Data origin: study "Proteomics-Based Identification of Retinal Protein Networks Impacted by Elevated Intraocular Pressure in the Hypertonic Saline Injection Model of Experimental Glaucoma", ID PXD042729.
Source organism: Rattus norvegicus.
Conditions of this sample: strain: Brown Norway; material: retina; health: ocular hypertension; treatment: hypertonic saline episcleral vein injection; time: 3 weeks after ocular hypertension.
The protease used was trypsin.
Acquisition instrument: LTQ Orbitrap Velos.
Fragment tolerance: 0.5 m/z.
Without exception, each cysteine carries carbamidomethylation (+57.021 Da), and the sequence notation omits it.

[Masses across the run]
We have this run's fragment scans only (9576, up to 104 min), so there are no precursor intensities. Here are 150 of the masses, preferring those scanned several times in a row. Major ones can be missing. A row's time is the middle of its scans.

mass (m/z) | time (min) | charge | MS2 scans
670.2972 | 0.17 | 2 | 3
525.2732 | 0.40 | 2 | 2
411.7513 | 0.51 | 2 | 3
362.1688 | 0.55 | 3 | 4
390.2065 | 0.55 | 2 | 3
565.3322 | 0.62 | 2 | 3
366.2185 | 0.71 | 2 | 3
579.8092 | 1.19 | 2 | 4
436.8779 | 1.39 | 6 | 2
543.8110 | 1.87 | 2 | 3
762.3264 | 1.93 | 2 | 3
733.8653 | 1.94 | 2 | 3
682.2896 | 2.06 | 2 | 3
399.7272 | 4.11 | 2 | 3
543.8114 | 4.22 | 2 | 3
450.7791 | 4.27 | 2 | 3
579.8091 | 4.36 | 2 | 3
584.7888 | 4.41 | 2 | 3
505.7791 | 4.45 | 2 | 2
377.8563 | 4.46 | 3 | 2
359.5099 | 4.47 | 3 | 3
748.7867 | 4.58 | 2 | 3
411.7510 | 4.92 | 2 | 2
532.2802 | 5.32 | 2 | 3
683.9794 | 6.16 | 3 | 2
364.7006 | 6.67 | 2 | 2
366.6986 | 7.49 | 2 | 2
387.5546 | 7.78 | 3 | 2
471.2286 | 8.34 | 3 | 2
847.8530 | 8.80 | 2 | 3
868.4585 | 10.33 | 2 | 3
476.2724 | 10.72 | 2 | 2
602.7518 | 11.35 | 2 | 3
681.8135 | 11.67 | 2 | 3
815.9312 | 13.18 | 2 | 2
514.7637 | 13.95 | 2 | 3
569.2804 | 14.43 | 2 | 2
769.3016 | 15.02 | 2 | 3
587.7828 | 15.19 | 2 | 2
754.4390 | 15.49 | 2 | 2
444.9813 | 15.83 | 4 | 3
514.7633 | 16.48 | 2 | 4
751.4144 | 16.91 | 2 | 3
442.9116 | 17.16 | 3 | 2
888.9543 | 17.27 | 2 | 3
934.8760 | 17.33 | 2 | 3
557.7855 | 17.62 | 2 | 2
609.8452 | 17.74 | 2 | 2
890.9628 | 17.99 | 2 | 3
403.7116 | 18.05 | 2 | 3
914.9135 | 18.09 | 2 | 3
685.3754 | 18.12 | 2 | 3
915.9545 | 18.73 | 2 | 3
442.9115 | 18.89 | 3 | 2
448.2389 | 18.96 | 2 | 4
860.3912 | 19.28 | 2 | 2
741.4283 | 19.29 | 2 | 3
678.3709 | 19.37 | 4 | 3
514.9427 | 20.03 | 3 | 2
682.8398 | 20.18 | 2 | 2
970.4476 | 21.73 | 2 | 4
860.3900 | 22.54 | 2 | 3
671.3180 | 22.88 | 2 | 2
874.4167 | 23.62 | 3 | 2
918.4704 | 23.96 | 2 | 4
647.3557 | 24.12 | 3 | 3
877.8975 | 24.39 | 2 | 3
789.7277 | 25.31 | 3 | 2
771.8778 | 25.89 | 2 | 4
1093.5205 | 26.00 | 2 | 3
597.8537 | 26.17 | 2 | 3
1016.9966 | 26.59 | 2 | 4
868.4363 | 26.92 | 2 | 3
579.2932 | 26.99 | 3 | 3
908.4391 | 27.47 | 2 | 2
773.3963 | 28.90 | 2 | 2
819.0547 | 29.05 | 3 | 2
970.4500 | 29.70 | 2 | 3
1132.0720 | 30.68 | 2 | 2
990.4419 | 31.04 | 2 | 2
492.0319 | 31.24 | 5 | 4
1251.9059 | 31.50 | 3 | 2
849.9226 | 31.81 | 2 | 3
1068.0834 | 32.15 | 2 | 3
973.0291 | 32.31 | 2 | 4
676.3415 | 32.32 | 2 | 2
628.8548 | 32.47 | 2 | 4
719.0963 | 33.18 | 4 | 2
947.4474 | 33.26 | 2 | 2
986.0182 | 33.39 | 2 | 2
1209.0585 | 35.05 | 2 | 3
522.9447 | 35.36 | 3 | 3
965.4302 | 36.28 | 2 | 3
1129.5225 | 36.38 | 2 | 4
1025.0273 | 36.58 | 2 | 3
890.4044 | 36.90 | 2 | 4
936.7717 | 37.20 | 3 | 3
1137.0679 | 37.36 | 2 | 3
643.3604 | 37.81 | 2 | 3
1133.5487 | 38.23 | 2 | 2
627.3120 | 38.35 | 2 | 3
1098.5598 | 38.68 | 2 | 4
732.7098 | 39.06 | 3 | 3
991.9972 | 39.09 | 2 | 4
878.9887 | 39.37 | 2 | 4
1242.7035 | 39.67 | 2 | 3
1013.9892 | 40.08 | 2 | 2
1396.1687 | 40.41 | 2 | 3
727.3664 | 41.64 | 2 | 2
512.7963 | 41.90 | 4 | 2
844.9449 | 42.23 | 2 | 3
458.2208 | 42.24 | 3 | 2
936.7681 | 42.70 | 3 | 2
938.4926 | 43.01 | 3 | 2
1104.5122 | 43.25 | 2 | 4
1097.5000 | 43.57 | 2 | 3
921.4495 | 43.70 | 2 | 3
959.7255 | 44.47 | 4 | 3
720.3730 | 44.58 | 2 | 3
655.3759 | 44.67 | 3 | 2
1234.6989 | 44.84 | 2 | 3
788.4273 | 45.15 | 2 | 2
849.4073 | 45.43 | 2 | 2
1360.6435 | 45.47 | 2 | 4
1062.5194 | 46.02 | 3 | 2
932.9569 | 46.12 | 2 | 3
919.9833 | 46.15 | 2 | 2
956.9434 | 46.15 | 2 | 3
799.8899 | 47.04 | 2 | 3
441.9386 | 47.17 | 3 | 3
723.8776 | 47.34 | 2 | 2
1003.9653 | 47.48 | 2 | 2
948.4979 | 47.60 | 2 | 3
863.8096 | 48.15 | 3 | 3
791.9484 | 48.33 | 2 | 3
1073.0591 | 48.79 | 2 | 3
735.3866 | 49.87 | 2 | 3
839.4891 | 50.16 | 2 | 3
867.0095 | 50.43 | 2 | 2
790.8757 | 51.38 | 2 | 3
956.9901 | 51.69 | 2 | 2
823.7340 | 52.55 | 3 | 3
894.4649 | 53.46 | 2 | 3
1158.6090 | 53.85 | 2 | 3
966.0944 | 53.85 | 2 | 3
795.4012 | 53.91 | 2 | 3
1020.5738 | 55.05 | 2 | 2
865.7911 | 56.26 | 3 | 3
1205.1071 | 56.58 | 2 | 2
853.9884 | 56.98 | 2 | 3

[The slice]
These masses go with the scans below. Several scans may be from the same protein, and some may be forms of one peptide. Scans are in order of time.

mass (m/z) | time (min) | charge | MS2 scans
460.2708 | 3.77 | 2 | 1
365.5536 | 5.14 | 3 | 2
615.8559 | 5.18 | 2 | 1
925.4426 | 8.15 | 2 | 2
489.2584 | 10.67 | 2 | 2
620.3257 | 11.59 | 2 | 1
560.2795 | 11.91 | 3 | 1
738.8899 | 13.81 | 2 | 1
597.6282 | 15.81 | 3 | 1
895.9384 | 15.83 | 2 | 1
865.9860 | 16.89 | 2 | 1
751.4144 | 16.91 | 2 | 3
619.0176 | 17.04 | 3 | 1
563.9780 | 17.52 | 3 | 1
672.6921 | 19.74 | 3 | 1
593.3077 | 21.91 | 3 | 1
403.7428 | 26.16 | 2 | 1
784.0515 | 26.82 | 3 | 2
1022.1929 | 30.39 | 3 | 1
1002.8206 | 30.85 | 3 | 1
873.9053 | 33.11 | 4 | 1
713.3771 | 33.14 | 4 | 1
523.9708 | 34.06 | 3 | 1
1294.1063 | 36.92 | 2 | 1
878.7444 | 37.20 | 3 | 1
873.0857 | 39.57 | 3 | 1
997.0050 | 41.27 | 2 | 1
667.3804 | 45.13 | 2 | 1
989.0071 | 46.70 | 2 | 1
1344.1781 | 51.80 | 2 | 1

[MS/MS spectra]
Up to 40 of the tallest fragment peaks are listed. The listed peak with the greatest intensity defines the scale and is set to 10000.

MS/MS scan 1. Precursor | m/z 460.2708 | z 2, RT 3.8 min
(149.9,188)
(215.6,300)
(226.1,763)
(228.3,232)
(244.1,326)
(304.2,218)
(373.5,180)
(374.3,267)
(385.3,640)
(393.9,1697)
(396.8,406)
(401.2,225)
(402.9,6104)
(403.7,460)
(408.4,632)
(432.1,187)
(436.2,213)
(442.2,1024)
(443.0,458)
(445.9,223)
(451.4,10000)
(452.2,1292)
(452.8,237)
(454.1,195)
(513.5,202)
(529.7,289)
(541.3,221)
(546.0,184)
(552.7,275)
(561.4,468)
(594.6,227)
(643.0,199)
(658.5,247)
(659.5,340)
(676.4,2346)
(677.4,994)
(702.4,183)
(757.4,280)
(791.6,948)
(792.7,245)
Possible sequences: {"DKYRLPK": "95%"}
Annotated peaks:
* 402.9 = y6++
* 451.4 = p-H2O++
* 513.5 = y4
* 676.4 = y5 or b5

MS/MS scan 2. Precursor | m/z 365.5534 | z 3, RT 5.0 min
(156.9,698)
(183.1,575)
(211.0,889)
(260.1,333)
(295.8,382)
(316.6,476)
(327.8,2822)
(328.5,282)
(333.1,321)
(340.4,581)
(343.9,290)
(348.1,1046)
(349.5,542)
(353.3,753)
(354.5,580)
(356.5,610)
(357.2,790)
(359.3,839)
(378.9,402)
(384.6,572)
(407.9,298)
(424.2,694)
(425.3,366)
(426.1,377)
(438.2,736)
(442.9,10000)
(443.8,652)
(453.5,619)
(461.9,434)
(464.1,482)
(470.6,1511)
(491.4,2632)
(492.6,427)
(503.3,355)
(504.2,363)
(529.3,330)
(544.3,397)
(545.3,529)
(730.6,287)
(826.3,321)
Possible sequences: {"IPPPLVHGKH": "75%"}
Annotated peaks:
* 183.1 = a2
* 211.0 = b2
* 327.8 = y9+++
* 442.9 = y8++
* 470.6 = b9++
* 491.4 = y9++

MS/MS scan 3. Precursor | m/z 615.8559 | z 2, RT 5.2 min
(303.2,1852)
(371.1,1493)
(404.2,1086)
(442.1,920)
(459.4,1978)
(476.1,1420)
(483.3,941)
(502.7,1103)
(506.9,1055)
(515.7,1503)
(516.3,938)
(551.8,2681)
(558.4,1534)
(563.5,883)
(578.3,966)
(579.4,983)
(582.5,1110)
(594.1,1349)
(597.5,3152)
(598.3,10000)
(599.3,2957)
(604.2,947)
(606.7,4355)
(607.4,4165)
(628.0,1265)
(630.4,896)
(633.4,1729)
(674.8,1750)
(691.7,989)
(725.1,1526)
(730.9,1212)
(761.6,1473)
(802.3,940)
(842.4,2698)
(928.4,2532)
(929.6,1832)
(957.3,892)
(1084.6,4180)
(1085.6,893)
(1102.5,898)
Possible sequences: {"SLLGVKEN[Deamidated]NKK": "80%", "SLLGVKENN[Deamidated]KK": "10%"}
Same sequence; the site is what is uncertain.
Annotated peaks under the best match:
* 371.1 = b4
* 459.4 = y8++
* 598.3 = b6
* 599.3 = b6 M+1
* 606.7 = p-H2O++
* 633.4 = y5
* 761.6 = y6
* 842.4 = b8
* 1084.6 = b10
* 1085.6 = b10 M+1

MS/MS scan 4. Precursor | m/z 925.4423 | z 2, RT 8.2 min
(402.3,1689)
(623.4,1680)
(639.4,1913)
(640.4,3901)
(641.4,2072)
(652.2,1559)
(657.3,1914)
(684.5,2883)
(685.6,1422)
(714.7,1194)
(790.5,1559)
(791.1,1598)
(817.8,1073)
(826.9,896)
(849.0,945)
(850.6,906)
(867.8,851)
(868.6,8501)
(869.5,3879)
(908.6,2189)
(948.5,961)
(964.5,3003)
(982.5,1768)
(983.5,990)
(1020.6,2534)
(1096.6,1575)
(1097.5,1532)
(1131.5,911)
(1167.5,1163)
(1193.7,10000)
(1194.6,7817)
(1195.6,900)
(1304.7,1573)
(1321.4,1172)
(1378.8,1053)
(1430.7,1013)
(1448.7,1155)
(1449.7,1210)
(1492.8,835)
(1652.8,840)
Possible sequences: {"QAASGNQPGGNPSPGGAPASK": "90%"}
Annotated peaks:
* 402.3 = y4
* 639.4 = b7-H2O
* 640.4 = b7-NH3
* 641.4 = b7-NH3 M+1
* 657.3 = b7
* 684.5 = y8
* 685.6 = y8 M+1
* 790.5 = y18++
* 868.6 = y10
* 869.5 = y10 M+1
* 964.5 = b11-H2O
* 982.5 = b11 or y11
* 1096.6 = y13
* 1193.7 = y14
* 1194.6 = y14 M+1
* 1304.7 = y15-NH3
* 1430.7 = b17-H2O
* 1448.7 = b17
* 1449.7 = b17 M+1
* 1492.8 = y17

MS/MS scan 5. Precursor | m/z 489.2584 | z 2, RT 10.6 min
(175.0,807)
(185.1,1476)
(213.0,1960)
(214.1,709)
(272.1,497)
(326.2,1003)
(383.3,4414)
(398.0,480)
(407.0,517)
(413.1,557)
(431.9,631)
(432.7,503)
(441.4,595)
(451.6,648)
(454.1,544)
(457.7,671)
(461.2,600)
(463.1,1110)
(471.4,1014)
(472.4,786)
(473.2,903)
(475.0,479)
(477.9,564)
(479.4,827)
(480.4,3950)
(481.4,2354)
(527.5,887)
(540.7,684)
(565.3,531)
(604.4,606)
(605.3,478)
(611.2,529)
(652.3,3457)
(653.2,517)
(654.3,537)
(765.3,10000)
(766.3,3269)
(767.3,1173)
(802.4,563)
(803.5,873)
Possible sequences: {"IVLSNM[Oxidation]ER": "99%"}
Annotated peaks:
* 175.0 = y1
* 185.1 = a2
* 213.0 = b2
* 326.2 = b3
* 383.3 = y6++
* 413.1 = b4
* 480.4 = p-H2O++
* 527.5 = b5
* 565.3 = y4
* 652.3 = y5
* 653.2 = y5 M+1
* 765.3 = y6
* 766.3 = y6 M+1
* 803.5 = b7

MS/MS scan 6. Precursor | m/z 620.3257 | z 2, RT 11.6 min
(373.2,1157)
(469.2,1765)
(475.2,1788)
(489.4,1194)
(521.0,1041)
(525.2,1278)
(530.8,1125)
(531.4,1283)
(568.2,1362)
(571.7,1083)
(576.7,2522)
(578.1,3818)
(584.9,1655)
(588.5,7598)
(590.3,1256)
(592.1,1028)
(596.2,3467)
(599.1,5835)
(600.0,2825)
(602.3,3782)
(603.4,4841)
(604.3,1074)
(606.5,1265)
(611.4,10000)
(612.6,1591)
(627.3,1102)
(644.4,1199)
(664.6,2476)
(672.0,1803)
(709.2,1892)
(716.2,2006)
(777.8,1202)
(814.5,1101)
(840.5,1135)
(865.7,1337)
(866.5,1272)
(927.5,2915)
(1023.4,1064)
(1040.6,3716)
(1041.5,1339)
Possible sequences: {"AKLSMINTM[Oxidation]SK": "99%"}
Annotated peaks:
* 521.0 = y9++
* 531.4 = b5
* 584.9 = y10++
* 596.2 = y5
* 611.4 = p-H2O++
* 644.4 = b6
* 709.2 = y6
* 840.5 = y7
* 927.5 = y8
* 1023.4 = y9-NH3
* 1040.6 = y9
* 1041.5 = y9 M+1

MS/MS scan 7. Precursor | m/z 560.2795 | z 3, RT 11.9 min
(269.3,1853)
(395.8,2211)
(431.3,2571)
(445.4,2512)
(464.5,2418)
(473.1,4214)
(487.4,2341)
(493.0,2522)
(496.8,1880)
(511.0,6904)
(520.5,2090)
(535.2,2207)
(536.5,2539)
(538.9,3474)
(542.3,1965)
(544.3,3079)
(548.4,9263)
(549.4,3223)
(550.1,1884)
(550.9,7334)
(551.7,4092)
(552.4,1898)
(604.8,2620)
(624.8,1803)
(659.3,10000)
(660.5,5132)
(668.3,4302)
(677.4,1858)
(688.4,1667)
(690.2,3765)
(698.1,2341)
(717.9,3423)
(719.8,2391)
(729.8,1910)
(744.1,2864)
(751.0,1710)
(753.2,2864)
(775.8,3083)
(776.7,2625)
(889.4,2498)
Possible sequences: {"KLKEGDSMMGEQVAR": "99%"}
Annotated peaks:
* 395.8 = y7++
* 445.4 = b8++
* 473.1 = y4
* 511.0 = b9++
* 659.3 = y6
* 660.5 = y6 M+1
* 668.3 = b12++
* 719.8 = y13++
* 753.2 = b14++
* 775.8 = y14++
* 889.4 = b8

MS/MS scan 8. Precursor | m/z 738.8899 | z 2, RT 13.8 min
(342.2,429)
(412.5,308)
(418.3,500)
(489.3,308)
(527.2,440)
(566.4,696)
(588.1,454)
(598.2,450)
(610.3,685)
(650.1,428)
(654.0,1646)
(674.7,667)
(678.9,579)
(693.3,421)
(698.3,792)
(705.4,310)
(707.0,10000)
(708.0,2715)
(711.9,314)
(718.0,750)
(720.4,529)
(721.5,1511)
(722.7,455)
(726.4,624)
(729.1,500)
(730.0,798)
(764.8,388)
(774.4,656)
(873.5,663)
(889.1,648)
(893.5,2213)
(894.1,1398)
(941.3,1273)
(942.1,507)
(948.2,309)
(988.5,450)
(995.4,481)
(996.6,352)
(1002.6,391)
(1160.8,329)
Possible sequences: {"GLSM[Oxidation]AKEGVVAAAEK": "90%"}
Annotated peaks:
* 418.3 = y4
* 489.3 = y5
* 588.1 = y6
* 610.3 = y12++
* 654.0 = y13++
* 726.4 = y8-H2O
* 873.5 = y9
* 988.5 = b10

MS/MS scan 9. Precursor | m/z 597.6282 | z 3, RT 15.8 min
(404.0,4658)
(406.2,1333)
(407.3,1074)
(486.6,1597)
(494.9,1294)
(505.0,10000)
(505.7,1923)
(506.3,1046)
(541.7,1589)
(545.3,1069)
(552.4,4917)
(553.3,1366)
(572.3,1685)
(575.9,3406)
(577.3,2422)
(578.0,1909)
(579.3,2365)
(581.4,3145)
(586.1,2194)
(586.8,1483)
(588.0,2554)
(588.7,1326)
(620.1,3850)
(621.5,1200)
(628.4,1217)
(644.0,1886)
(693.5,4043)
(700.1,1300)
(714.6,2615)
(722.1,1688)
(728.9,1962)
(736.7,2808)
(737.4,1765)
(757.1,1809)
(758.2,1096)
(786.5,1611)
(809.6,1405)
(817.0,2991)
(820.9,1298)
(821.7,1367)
Possible sequences: {"SACKVPAQESLDVSGSR": "90%"}
Annotated peaks:
* 406.2 = y4
* 486.6 = b9++
* 505.0 = y5
* 620.1 = y6
* 644.0 = b12++
* 693.5 = b13++
* 817.0 = y15++

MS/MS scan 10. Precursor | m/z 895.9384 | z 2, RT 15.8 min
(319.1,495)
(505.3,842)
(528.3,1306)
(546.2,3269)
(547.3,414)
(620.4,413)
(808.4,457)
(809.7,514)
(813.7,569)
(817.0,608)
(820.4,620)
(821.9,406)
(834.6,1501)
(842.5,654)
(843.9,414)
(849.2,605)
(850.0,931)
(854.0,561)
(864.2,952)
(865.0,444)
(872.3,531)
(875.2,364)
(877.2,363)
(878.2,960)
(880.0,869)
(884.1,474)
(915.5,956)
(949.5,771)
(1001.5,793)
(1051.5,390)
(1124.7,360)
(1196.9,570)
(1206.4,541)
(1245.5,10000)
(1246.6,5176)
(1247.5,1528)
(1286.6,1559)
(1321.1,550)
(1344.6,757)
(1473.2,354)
Same neutral mass as scan 9, in a different charge state and at about the same time. Shared peaks include scan 9's y5, y6 and y15++.
Possible sequences: {"SACKVPAQESLDVSGSR": "99%"}
Annotated peaks:
* 505.3 = y5
* 528.3 = b5-H2O
* 546.2 = b5
* 547.3 = b5 M+1
* 620.4 = y6
* 817.0 = y15++
* 820.4 = y8
* 842.5 = b8
* 949.5 = y9
* 1245.5 = y12
* 1246.6 = y12 M+1
* 1286.6 = b12
* 1344.6 = y13

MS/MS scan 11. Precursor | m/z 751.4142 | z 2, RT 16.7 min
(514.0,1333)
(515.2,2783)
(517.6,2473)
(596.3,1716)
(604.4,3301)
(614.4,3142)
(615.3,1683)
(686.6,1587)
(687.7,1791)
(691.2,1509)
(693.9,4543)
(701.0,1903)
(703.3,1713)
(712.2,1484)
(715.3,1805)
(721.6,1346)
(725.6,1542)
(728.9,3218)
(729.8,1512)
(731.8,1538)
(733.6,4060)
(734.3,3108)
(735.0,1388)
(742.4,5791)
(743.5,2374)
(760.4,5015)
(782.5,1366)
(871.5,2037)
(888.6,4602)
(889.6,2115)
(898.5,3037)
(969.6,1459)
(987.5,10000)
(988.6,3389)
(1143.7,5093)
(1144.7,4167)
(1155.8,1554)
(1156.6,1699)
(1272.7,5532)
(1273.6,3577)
Possible sequences: {"TKEGVVQGVASVAEK": "99%"}
Annotated peaks:
* 515.2 = b5
* 596.3 = b6-H2O
* 604.4 = y6
* 614.4 = b6
* 615.3 = b6 M+1
* 701.0 = y14++
* 703.3 = y7
* 760.4 = y8
* 871.5 = y9-NH3
* 888.6 = y9
* 889.6 = y9 M+1
* 898.5 = b9
* 969.6 = b10
* 987.5 = y10
* 988.6 = y10 M+1
* 1143.7 = y12
* 1144.7 = y12 M+1
* 1272.7 = y13
* 1273.6 = y13 M+1

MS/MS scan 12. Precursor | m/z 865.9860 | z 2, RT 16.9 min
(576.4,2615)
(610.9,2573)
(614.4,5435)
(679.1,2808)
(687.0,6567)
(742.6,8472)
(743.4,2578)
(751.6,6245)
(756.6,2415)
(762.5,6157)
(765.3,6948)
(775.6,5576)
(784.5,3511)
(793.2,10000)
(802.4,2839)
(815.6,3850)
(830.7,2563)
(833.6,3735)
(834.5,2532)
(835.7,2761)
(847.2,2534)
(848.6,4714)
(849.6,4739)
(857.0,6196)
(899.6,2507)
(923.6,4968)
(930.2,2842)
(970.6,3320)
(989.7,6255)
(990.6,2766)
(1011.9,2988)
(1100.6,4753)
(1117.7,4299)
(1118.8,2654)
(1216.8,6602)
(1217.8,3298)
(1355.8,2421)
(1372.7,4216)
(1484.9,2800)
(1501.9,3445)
Relative to scan 11, the neutral mass is about 229.14 Da heavier. Recurring here: scan 11's b6. Shifted by that mass: that scan's y6 to 833.6 (y8 here), y8 to 989.7 (y10 here), y9 to 1117.7 (y11 here), y10 to 1216.8 (y12 here), y12 to 1372.7 (y14 here).
Possible sequences: {"TKEGVVQGVASVAEKTK": "99%"}
Annotated peaks:
* 576.4 = y5
* 614.4 = b6
* 687.0 = y14++
* 751.6 = y15++
* 762.5 = y7
* 793.2 = b16++
* 815.6 = y16++
* 833.6 = y8
* 834.5 = y8 M+1
* 857.0 = p-H2O++
* 989.7 = y10
* 990.6 = y10 M+1
* 1117.7 = y11
* 1118.8 = y11 M+1
* 1216.8 = y12
* 1217.8 = y12 M+1
* 1355.8 = b14
* 1372.7 = y14
* 1484.9 = y15-NH3
* 1501.9 = y15

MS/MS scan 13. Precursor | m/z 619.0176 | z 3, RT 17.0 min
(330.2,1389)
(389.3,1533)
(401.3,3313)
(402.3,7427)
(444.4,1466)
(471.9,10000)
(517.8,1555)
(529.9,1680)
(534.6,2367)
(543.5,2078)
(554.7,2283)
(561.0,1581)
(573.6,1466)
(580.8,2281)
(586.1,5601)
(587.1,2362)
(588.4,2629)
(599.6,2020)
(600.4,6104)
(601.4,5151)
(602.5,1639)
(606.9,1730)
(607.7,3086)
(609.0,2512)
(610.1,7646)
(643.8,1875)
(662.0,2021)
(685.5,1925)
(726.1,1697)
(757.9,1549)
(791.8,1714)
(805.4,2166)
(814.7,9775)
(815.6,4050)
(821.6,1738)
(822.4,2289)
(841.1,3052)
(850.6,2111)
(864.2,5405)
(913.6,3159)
Possible sequences: unassigned

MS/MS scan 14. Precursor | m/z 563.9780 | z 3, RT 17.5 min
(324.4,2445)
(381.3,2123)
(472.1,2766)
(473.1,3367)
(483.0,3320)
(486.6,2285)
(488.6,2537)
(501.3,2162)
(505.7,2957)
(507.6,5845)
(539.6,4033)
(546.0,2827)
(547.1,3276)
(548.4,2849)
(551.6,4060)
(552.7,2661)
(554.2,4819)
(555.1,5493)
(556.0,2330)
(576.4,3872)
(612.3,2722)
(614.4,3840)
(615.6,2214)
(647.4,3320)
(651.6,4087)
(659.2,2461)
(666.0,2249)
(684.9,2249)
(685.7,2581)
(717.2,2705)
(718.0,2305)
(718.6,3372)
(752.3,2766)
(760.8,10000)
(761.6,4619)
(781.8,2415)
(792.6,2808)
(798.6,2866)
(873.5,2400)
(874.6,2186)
Possible sequences: {"GLSMAKEGVVAAAEKTK": "99%"}
Annotated peaks:
* 324.4 = y6++
* 507.6 = y15+++
* 551.6 = y11++
* 576.4 = y5
* 647.4 = y6
* 651.6 = y13++
* 717.2 = y14++
* 718.6 = y7
* 760.8 = y15++
* 873.5 = b9

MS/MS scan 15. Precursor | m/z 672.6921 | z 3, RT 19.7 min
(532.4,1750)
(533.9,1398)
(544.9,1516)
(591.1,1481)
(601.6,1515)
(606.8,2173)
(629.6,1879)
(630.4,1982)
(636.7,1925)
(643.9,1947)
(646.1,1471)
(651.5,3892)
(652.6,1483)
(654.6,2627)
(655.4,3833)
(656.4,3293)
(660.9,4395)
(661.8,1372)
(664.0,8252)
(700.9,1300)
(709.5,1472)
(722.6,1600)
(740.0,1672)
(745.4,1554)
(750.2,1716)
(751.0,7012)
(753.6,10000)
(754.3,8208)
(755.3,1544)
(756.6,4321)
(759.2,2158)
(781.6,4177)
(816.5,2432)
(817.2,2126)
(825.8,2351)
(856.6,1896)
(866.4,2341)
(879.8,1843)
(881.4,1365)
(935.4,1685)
Possible sequences: {"EGVVAAAEKTKQGVTEAAEK": "90%"}
Annotated peaks:
* 533.9 = b11-H2O++ or b16+++
* 606.8 = b12++
* 745.4 = y14++
* 816.5 = y16++

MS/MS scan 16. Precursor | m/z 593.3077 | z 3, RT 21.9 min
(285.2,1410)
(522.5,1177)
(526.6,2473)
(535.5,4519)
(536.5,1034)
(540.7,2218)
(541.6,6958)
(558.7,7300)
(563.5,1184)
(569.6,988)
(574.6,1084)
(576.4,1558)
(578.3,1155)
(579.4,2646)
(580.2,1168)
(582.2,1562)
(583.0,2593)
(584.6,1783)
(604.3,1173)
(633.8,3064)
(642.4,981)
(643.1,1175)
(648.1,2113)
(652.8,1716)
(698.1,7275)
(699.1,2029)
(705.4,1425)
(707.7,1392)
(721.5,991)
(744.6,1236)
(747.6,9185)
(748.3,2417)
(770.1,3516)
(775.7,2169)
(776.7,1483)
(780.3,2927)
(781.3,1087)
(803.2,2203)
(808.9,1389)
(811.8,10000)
Possible sequences: {"GVQVETISSGDGRTFPK": "99%"}
Annotated peaks:
* 285.2 = b3
* 526.6 = y10++
* 541.6 = y15+++
* 583.0 = y11++
* 633.8 = y12++
* 698.1 = y13++
* 705.4 = y6
* 747.6 = y14++
* 811.8 = y15++

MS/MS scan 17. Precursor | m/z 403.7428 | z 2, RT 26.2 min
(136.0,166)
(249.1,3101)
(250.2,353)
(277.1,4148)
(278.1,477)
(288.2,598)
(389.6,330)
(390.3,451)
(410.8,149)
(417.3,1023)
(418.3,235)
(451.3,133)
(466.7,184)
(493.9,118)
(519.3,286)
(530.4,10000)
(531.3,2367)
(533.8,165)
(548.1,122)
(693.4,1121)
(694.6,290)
Possible sequences: none found

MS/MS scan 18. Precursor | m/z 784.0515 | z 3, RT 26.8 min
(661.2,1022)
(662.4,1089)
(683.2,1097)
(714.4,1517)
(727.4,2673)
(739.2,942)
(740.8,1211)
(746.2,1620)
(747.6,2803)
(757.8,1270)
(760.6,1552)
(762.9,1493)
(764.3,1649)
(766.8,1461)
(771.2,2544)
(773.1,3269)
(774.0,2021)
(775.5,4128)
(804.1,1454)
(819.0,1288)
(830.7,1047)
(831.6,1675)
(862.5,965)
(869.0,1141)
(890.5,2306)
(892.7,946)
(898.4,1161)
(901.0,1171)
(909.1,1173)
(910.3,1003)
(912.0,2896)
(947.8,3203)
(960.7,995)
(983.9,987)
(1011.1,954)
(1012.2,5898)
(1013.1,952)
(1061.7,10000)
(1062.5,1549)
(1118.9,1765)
Possible sequences: no reliable match

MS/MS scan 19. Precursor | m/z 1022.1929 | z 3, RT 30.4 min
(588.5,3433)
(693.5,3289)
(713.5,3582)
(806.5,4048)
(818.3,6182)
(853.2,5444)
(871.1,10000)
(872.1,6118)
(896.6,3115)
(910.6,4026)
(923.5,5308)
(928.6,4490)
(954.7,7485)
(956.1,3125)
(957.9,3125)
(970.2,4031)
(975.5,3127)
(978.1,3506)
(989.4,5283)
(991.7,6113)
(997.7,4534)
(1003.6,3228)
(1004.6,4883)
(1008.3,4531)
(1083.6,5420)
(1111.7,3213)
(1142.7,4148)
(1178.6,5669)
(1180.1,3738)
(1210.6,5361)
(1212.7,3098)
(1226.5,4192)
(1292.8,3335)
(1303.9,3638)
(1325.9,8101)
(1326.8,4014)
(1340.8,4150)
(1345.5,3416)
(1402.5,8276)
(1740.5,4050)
Possible sequences: {"SGLLAGDRLVEVN[Deamidated]GENVEKETHQQVVSR": "40%", "SGLLAGDRLVEVNGEN[Deamidated]VEKETHQQVVSR": "30%"}
Same sequence; the site is what is uncertain.
Annotated peaks under the best match:
* 588.5 = y5
* 954.7 = y8
* 991.7 = b19++
* 1083.6 = y9
* 1111.7 = b11
* 1210.6 = b12
* 1226.5 = y21++
* 1325.9 = b13
* 1326.8 = b13 M+1
* 1340.8 = y11
* 1402.5 = b26++

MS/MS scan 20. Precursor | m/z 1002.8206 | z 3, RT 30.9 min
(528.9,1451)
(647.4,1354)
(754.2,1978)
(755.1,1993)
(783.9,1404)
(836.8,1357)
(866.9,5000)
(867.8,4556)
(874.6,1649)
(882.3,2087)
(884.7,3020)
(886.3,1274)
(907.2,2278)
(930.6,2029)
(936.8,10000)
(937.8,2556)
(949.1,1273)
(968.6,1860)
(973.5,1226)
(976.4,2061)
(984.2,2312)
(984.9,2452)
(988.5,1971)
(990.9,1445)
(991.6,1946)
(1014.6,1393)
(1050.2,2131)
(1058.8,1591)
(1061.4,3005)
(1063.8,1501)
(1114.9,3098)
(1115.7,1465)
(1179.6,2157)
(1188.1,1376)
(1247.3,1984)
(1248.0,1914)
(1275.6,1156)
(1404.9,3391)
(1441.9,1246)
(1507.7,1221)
Possible sequences: {"VTPSQEHLDGPLPEPFSN[Deamidated]GEIQKENSR": "35%", "VTPSQEHLDGPLPEPFSNGEIQKEN[Deamidated]SR": "15%", "VTPSQEHLDGPLPEPFSNGEIQ[Deamidated]KENSR": "5%"}
Same sequence; the site is what is uncertain.
Annotated peaks under the best match:
* 754.2 = y13++
* 866.9 = y15++
* 991.6 = y18-H2O++
* 1114.9 = y20++

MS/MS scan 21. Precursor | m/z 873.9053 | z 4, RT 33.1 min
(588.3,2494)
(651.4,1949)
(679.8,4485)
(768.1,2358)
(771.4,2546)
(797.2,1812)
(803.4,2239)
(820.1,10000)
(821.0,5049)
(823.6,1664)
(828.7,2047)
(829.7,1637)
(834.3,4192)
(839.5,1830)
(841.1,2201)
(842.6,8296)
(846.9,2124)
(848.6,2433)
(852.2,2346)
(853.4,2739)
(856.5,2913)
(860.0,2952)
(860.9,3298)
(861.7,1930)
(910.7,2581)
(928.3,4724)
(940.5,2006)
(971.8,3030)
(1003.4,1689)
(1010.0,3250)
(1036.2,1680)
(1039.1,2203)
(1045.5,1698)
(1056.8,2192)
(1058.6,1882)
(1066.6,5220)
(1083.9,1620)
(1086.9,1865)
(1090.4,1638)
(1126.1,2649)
Possible sequences: {"LNVFKNDQDTWDYTNPN[Deamidated]LSGQGDPGSNPNKR": "10%", "LNVFKNDQDTWDYTNPNLSGQGDPGSNPN[Deamidated]KR": "10%", "LNVFKNDQDTWDYTNPNLSGQGDPGSN[Deamidated]PNKR": "10%"}
Same sequence; the site is what is uncertain.
Annotated peaks under the best match:
* 588.3 = b10++
* 771.4 = y15++
* 820.1 = y16++
* 928.3 = b15++
* 1066.6 = y20++
* 1090.4 = b18++

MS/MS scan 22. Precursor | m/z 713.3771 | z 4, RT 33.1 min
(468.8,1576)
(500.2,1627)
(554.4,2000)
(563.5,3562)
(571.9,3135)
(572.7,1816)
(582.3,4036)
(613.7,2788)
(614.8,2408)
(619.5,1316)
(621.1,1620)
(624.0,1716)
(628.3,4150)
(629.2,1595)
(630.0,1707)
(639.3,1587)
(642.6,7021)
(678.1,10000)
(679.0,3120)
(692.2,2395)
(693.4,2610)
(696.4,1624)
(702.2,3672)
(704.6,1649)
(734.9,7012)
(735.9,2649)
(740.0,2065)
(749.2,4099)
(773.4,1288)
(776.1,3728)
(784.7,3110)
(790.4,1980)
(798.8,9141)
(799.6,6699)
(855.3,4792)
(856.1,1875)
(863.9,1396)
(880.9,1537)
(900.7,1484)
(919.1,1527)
Possible sequences: {"LPKNETDESQIQLAGGDVELPRELAK": "90%"}
Annotated peaks:
* 571.9 = b10++
* 582.3 = b5
* 628.3 = b11++
* 678.1 = y13++
* 696.4 = y6-NH3
* 734.9 = y14++
* 749.2 = b13++
* 784.7 = b14++
* 798.8 = y15++
* 855.3 = y16++
* 919.1 = y17++

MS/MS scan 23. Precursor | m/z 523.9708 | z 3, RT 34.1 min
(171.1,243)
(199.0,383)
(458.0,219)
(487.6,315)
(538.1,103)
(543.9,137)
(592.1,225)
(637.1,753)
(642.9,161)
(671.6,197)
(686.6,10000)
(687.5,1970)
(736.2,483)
Possible sequences: {"VVVDALSGLKGDLAGR": "90%"}
Annotated peaks:
* 171.1 = a2
* 199.0 = b2
* 458.0 = y14+++
* 487.6 = y10++
* 637.1 = y13++
* 686.6 = y14++
* 736.2 = y15++

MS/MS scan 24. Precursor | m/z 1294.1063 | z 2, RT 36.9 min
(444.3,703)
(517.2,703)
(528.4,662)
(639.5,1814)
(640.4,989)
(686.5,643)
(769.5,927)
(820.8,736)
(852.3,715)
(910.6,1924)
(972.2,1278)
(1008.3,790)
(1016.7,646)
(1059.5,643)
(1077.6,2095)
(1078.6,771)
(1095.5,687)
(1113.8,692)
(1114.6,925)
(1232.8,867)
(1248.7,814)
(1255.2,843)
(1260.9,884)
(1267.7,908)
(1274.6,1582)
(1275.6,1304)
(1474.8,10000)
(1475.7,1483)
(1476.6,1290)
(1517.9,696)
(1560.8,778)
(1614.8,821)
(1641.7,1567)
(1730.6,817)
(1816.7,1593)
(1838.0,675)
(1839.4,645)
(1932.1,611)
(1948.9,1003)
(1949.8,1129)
Possible sequences: {"ESTAAYQTSSSPPIDAAAAEPYGFR": "60%"}
Annotated peaks:
* 639.5 = y5
* 640.4 = y5 M+1
* 852.3 = b8
* 910.6 = y8
* 1008.3 = b10-H2O
* 1095.5 = b11-H2O
* 1474.8 = y14
* 1475.7 = y14 M+1
* 1517.9 = b15-H2O
* 1932.1 = b20-NH3
* 1948.9 = b20
* 1949.8 = b20 M+1

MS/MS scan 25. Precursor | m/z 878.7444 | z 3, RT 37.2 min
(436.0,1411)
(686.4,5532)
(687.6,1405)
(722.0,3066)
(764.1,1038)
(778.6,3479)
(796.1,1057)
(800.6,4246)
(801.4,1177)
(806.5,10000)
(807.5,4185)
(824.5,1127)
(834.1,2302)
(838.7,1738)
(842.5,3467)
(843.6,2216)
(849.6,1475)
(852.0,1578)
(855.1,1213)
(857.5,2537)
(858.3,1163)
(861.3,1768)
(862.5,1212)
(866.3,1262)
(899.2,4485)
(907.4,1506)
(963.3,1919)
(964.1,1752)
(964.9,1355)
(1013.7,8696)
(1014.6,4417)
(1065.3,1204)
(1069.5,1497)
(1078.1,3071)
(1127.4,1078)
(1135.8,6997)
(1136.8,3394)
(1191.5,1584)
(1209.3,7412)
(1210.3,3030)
Possible sequences: {"SEM[Oxidation]DETQIQLAGDDVDLPEDLRK with an M+1 precursor": "35%"}
Annotated peaks:
* 436.0 = y7++
* 686.4 = y12++
* 722.0 = y13++
* 778.6 = y14++
* 806.5 = y21+++
* 842.5 = y15++
* 849.6 = y22+++
* 899.2 = y16++
* 963.3 = y17++
* 1013.7 = y18++
* 1078.1 = y19++
* 1135.8 = y20++
* 1191.5 = b10
* 1209.3 = y21++

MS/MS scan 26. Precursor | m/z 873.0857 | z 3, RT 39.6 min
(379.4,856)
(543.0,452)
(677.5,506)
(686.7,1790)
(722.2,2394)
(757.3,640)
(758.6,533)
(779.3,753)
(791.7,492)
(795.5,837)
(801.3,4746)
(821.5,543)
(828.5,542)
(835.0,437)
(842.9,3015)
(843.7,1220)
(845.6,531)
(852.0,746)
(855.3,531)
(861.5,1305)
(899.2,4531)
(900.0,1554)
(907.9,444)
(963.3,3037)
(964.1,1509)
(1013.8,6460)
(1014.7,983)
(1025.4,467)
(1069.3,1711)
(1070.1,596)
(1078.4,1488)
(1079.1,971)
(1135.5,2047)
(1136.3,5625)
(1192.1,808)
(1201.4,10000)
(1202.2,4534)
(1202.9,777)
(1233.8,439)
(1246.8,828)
Possible sequences: {"SEMDETQIQLAGDDVDLPEDLRK": "99%"}
Annotated peaks:
* 379.4 = y6++
* 543.0 = y9++
* 677.5 = y12-H2O++
* 686.7 = y12++
* 722.2 = y13++
* 757.3 = y6
* 801.3 = y21+++
* 821.5 = b7
* 842.9 = y15++
* 899.2 = y16++
* 963.3 = y17++
* 1013.8 = y18++
* 1069.3 = y19-H2O++
* 1078.4 = y19++
* 1135.5 = y20++
* 1192.1 = y21-H2O++
* 1201.4 = y21++
* 1246.8 = b11

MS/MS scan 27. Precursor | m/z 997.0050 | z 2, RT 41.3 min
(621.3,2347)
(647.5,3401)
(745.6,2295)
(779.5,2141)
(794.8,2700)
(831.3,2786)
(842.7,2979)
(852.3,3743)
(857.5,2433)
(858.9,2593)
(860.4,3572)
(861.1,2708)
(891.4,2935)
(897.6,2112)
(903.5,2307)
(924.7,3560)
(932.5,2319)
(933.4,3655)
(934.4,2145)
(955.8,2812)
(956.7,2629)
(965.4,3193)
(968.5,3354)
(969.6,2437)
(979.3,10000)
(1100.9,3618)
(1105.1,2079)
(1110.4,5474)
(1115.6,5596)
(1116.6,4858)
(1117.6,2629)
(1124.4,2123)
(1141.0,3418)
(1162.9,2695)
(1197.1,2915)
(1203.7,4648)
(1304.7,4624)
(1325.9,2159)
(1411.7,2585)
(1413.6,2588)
Possible sequences: {"LGTASM[Oxidation]LTSPDGPFINLSR": "60%", "HSNRFHLSHTERAFPR with an M+1 precursor": "5%"}
Another sequence also explains some of the peaks.
Annotated peaks under the best match:
* 860.4 = b9-H2O
* 903.5 = y8
* 1115.6 = y10
* 1116.6 = y10 M+1

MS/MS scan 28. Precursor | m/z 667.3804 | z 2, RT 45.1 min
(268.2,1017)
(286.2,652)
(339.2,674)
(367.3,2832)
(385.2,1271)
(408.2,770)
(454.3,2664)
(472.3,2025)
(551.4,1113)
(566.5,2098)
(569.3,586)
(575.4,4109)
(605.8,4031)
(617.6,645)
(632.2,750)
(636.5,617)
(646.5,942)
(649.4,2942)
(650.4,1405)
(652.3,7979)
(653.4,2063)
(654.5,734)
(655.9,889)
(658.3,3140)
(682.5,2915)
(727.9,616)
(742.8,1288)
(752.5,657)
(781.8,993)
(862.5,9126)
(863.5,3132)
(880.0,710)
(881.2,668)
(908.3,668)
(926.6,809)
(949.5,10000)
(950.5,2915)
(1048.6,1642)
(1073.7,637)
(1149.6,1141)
Possible sequences: {"AITVSPIPFFNK": "99%"}
Annotated peaks:
* 268.2 = b3-H2O
* 286.2 = b3
* 367.3 = b4-H2O
* 385.2 = b4
* 408.2 = y3
* 454.3 = b5-H2O
* 472.3 = b5
* 551.4 = b6-H2O
* 566.5 = y10-H2O++
* 569.3 = b6
* 575.4 = y10++
* 652.3 = y5
* 653.4 = y5 M+1
* 658.3 = p-H2O++
* 682.5 = b7
* 862.5 = y7
* 863.5 = y7 M+1
* 926.6 = b9
* 949.5 = y8
* 950.5 = y8 M+1
* 1048.6 = y9
* 1073.7 = b10
* 1149.6 = y10

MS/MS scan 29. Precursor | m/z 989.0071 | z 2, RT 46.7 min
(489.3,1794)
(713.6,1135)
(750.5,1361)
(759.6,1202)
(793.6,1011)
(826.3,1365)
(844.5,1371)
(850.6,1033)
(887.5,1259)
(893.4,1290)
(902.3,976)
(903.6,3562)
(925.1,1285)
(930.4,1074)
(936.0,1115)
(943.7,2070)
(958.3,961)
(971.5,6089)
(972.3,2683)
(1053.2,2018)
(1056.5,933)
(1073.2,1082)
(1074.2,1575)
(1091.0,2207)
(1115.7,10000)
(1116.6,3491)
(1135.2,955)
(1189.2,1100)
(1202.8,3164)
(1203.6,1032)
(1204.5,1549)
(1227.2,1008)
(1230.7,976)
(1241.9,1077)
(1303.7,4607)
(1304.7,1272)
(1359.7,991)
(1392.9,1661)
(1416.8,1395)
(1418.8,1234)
Possible sequences: {"LGTASMLTSPDGPFINLSR": "90%"}
Annotated peaks:
* 489.3 = y4
* 844.5 = b9-H2O
* 903.6 = y8
* 1056.5 = b11-H2O
* 1115.7 = y10
* 1116.6 = y10 M+1
* 1202.8 = y11
* 1303.7 = y12
* 1304.7 = y12 M+1
* 1416.8 = y13

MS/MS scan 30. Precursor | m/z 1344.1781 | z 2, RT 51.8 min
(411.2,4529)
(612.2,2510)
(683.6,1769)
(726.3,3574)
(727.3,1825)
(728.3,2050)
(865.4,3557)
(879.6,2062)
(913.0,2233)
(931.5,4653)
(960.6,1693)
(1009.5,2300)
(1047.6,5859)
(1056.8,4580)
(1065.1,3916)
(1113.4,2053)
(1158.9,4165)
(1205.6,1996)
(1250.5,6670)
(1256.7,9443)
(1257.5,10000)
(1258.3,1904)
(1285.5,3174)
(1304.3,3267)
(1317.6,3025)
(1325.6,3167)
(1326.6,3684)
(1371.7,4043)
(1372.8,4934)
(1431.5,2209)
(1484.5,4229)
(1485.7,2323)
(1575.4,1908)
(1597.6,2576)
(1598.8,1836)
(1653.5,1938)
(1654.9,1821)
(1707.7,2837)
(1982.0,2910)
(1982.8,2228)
Possible sequences: {"TVFTEQPTWIIDPIDGTTNFVHR": "90%"}
Annotated peaks:
* 411.2 = y3
* 931.5 = y8
* 1256.7 = y11
* 1371.7 = y12
* 1982.0 = y17

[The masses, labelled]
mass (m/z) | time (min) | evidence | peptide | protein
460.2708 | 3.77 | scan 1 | DKYRLPK | Cplx3
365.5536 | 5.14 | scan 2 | IPPPLVHGKH (uncertain) | Ckmt1, if the peptide is right
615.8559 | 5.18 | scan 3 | SLLGVKEN[Deamidated]NKK (site uncertain) | Rnps1
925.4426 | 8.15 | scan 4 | QAASGNQPGGNPSPGGAPASK | Pde6a
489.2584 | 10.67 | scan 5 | IVLSNM[Oxidation]ER | Impa1
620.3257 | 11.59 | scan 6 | AKLSMINTM[Oxidation]SK | Sh3gl2
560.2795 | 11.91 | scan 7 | KLKEGDSMMGEQVAR | Ptgr1
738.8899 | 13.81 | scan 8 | GLSM[Oxidation]AKEGVVAAAEK | Sncb
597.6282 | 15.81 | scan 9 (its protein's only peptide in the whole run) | SACKVPAQESLDVSGSR | Cdkn1b (rests on one peptide)
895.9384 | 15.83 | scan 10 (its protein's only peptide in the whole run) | SACKVPAQESLDVSGSR | Cdkn1b (rests on one peptide)
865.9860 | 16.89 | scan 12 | TKEGVVQGVASVAEKTK | Sncb
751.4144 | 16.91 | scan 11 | TKEGVVQGVASVAEK | Sncb
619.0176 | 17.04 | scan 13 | not assigned | -
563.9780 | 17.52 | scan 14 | GLSMAKEGVVAAAEKTK | Sncb
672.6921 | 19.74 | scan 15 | EGVVAAAEKTKQGVTEAAEK | Sncb
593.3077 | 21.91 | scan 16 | GVQVETISSGDGRTFPK | Fkbp1a
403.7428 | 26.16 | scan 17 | not assigned | -
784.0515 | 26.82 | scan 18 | not assigned | -
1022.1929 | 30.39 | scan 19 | SGLLAGDRLVEVN[Deamidated]GENVEKETHQQVVSR (only a guess) | Nherf1, if the peptide is right
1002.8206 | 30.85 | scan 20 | VTPSQEHLDGPLPEPFSN[Deamidated]GEIQKENSR (only a guess) | Nherf1, if the peptide is right
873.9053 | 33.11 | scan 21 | LNVFKNDQDTWDYTNPN[Deamidated]LSGQGDPGSNPNKR (only a guess) | Hnrnpl, if the peptide is right
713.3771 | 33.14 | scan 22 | LPKNETDESQIQLAGGDVELPRELAK | Cplx3
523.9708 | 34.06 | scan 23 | VVVDALSGLKGDLAGR | Ckmt1
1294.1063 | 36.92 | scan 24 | ESTAAYQTSSSPPIDAAAAEPYGFR (uncertain) | Map1b, if the peptide is right
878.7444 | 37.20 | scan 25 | SEM[Oxidation]DETQIQLAGDDVDLPEDLRK with an M+1 precursor (only a guess) | Cplx4, if the peptide is right
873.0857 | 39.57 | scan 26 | SEMDETQIQLAGDDVDLPEDLRK | Cplx4
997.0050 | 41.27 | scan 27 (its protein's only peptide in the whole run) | LGTASM[Oxidation]LTSPDGPFINLSR (uncertain) | Ttc8, if the peptide is right (rests on one peptide)
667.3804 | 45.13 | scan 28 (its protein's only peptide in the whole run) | AITVSPIPFFNK | Dnajc6 (rests on one peptide)
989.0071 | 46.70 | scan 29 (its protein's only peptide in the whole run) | LGTASMLTSPDGPFINLSR | Ttc8 (rests on one peptide)
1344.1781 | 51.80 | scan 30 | TVFTEQPTWIIDPIDGTTNFVHR | Impa1

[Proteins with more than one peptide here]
- Scans 1 and 22: 2 peptides of Complexin 3 (Cplx3, D4ABY0). These scans cover residues 78-107 of its 158 residues.
- Scans 5 and 30: 2 peptides of Inositol monophosphatase 1 (Impa1, P97697). These scans cover residues 79-101 and 174-181 of its 277 residues.
- Scans 8, 11, 12, 14 and 15: 5 peptides of Beta-synuclein (Sncb, Q63754). These scans cover residues 7-32 and 44-60 of its 137 residues.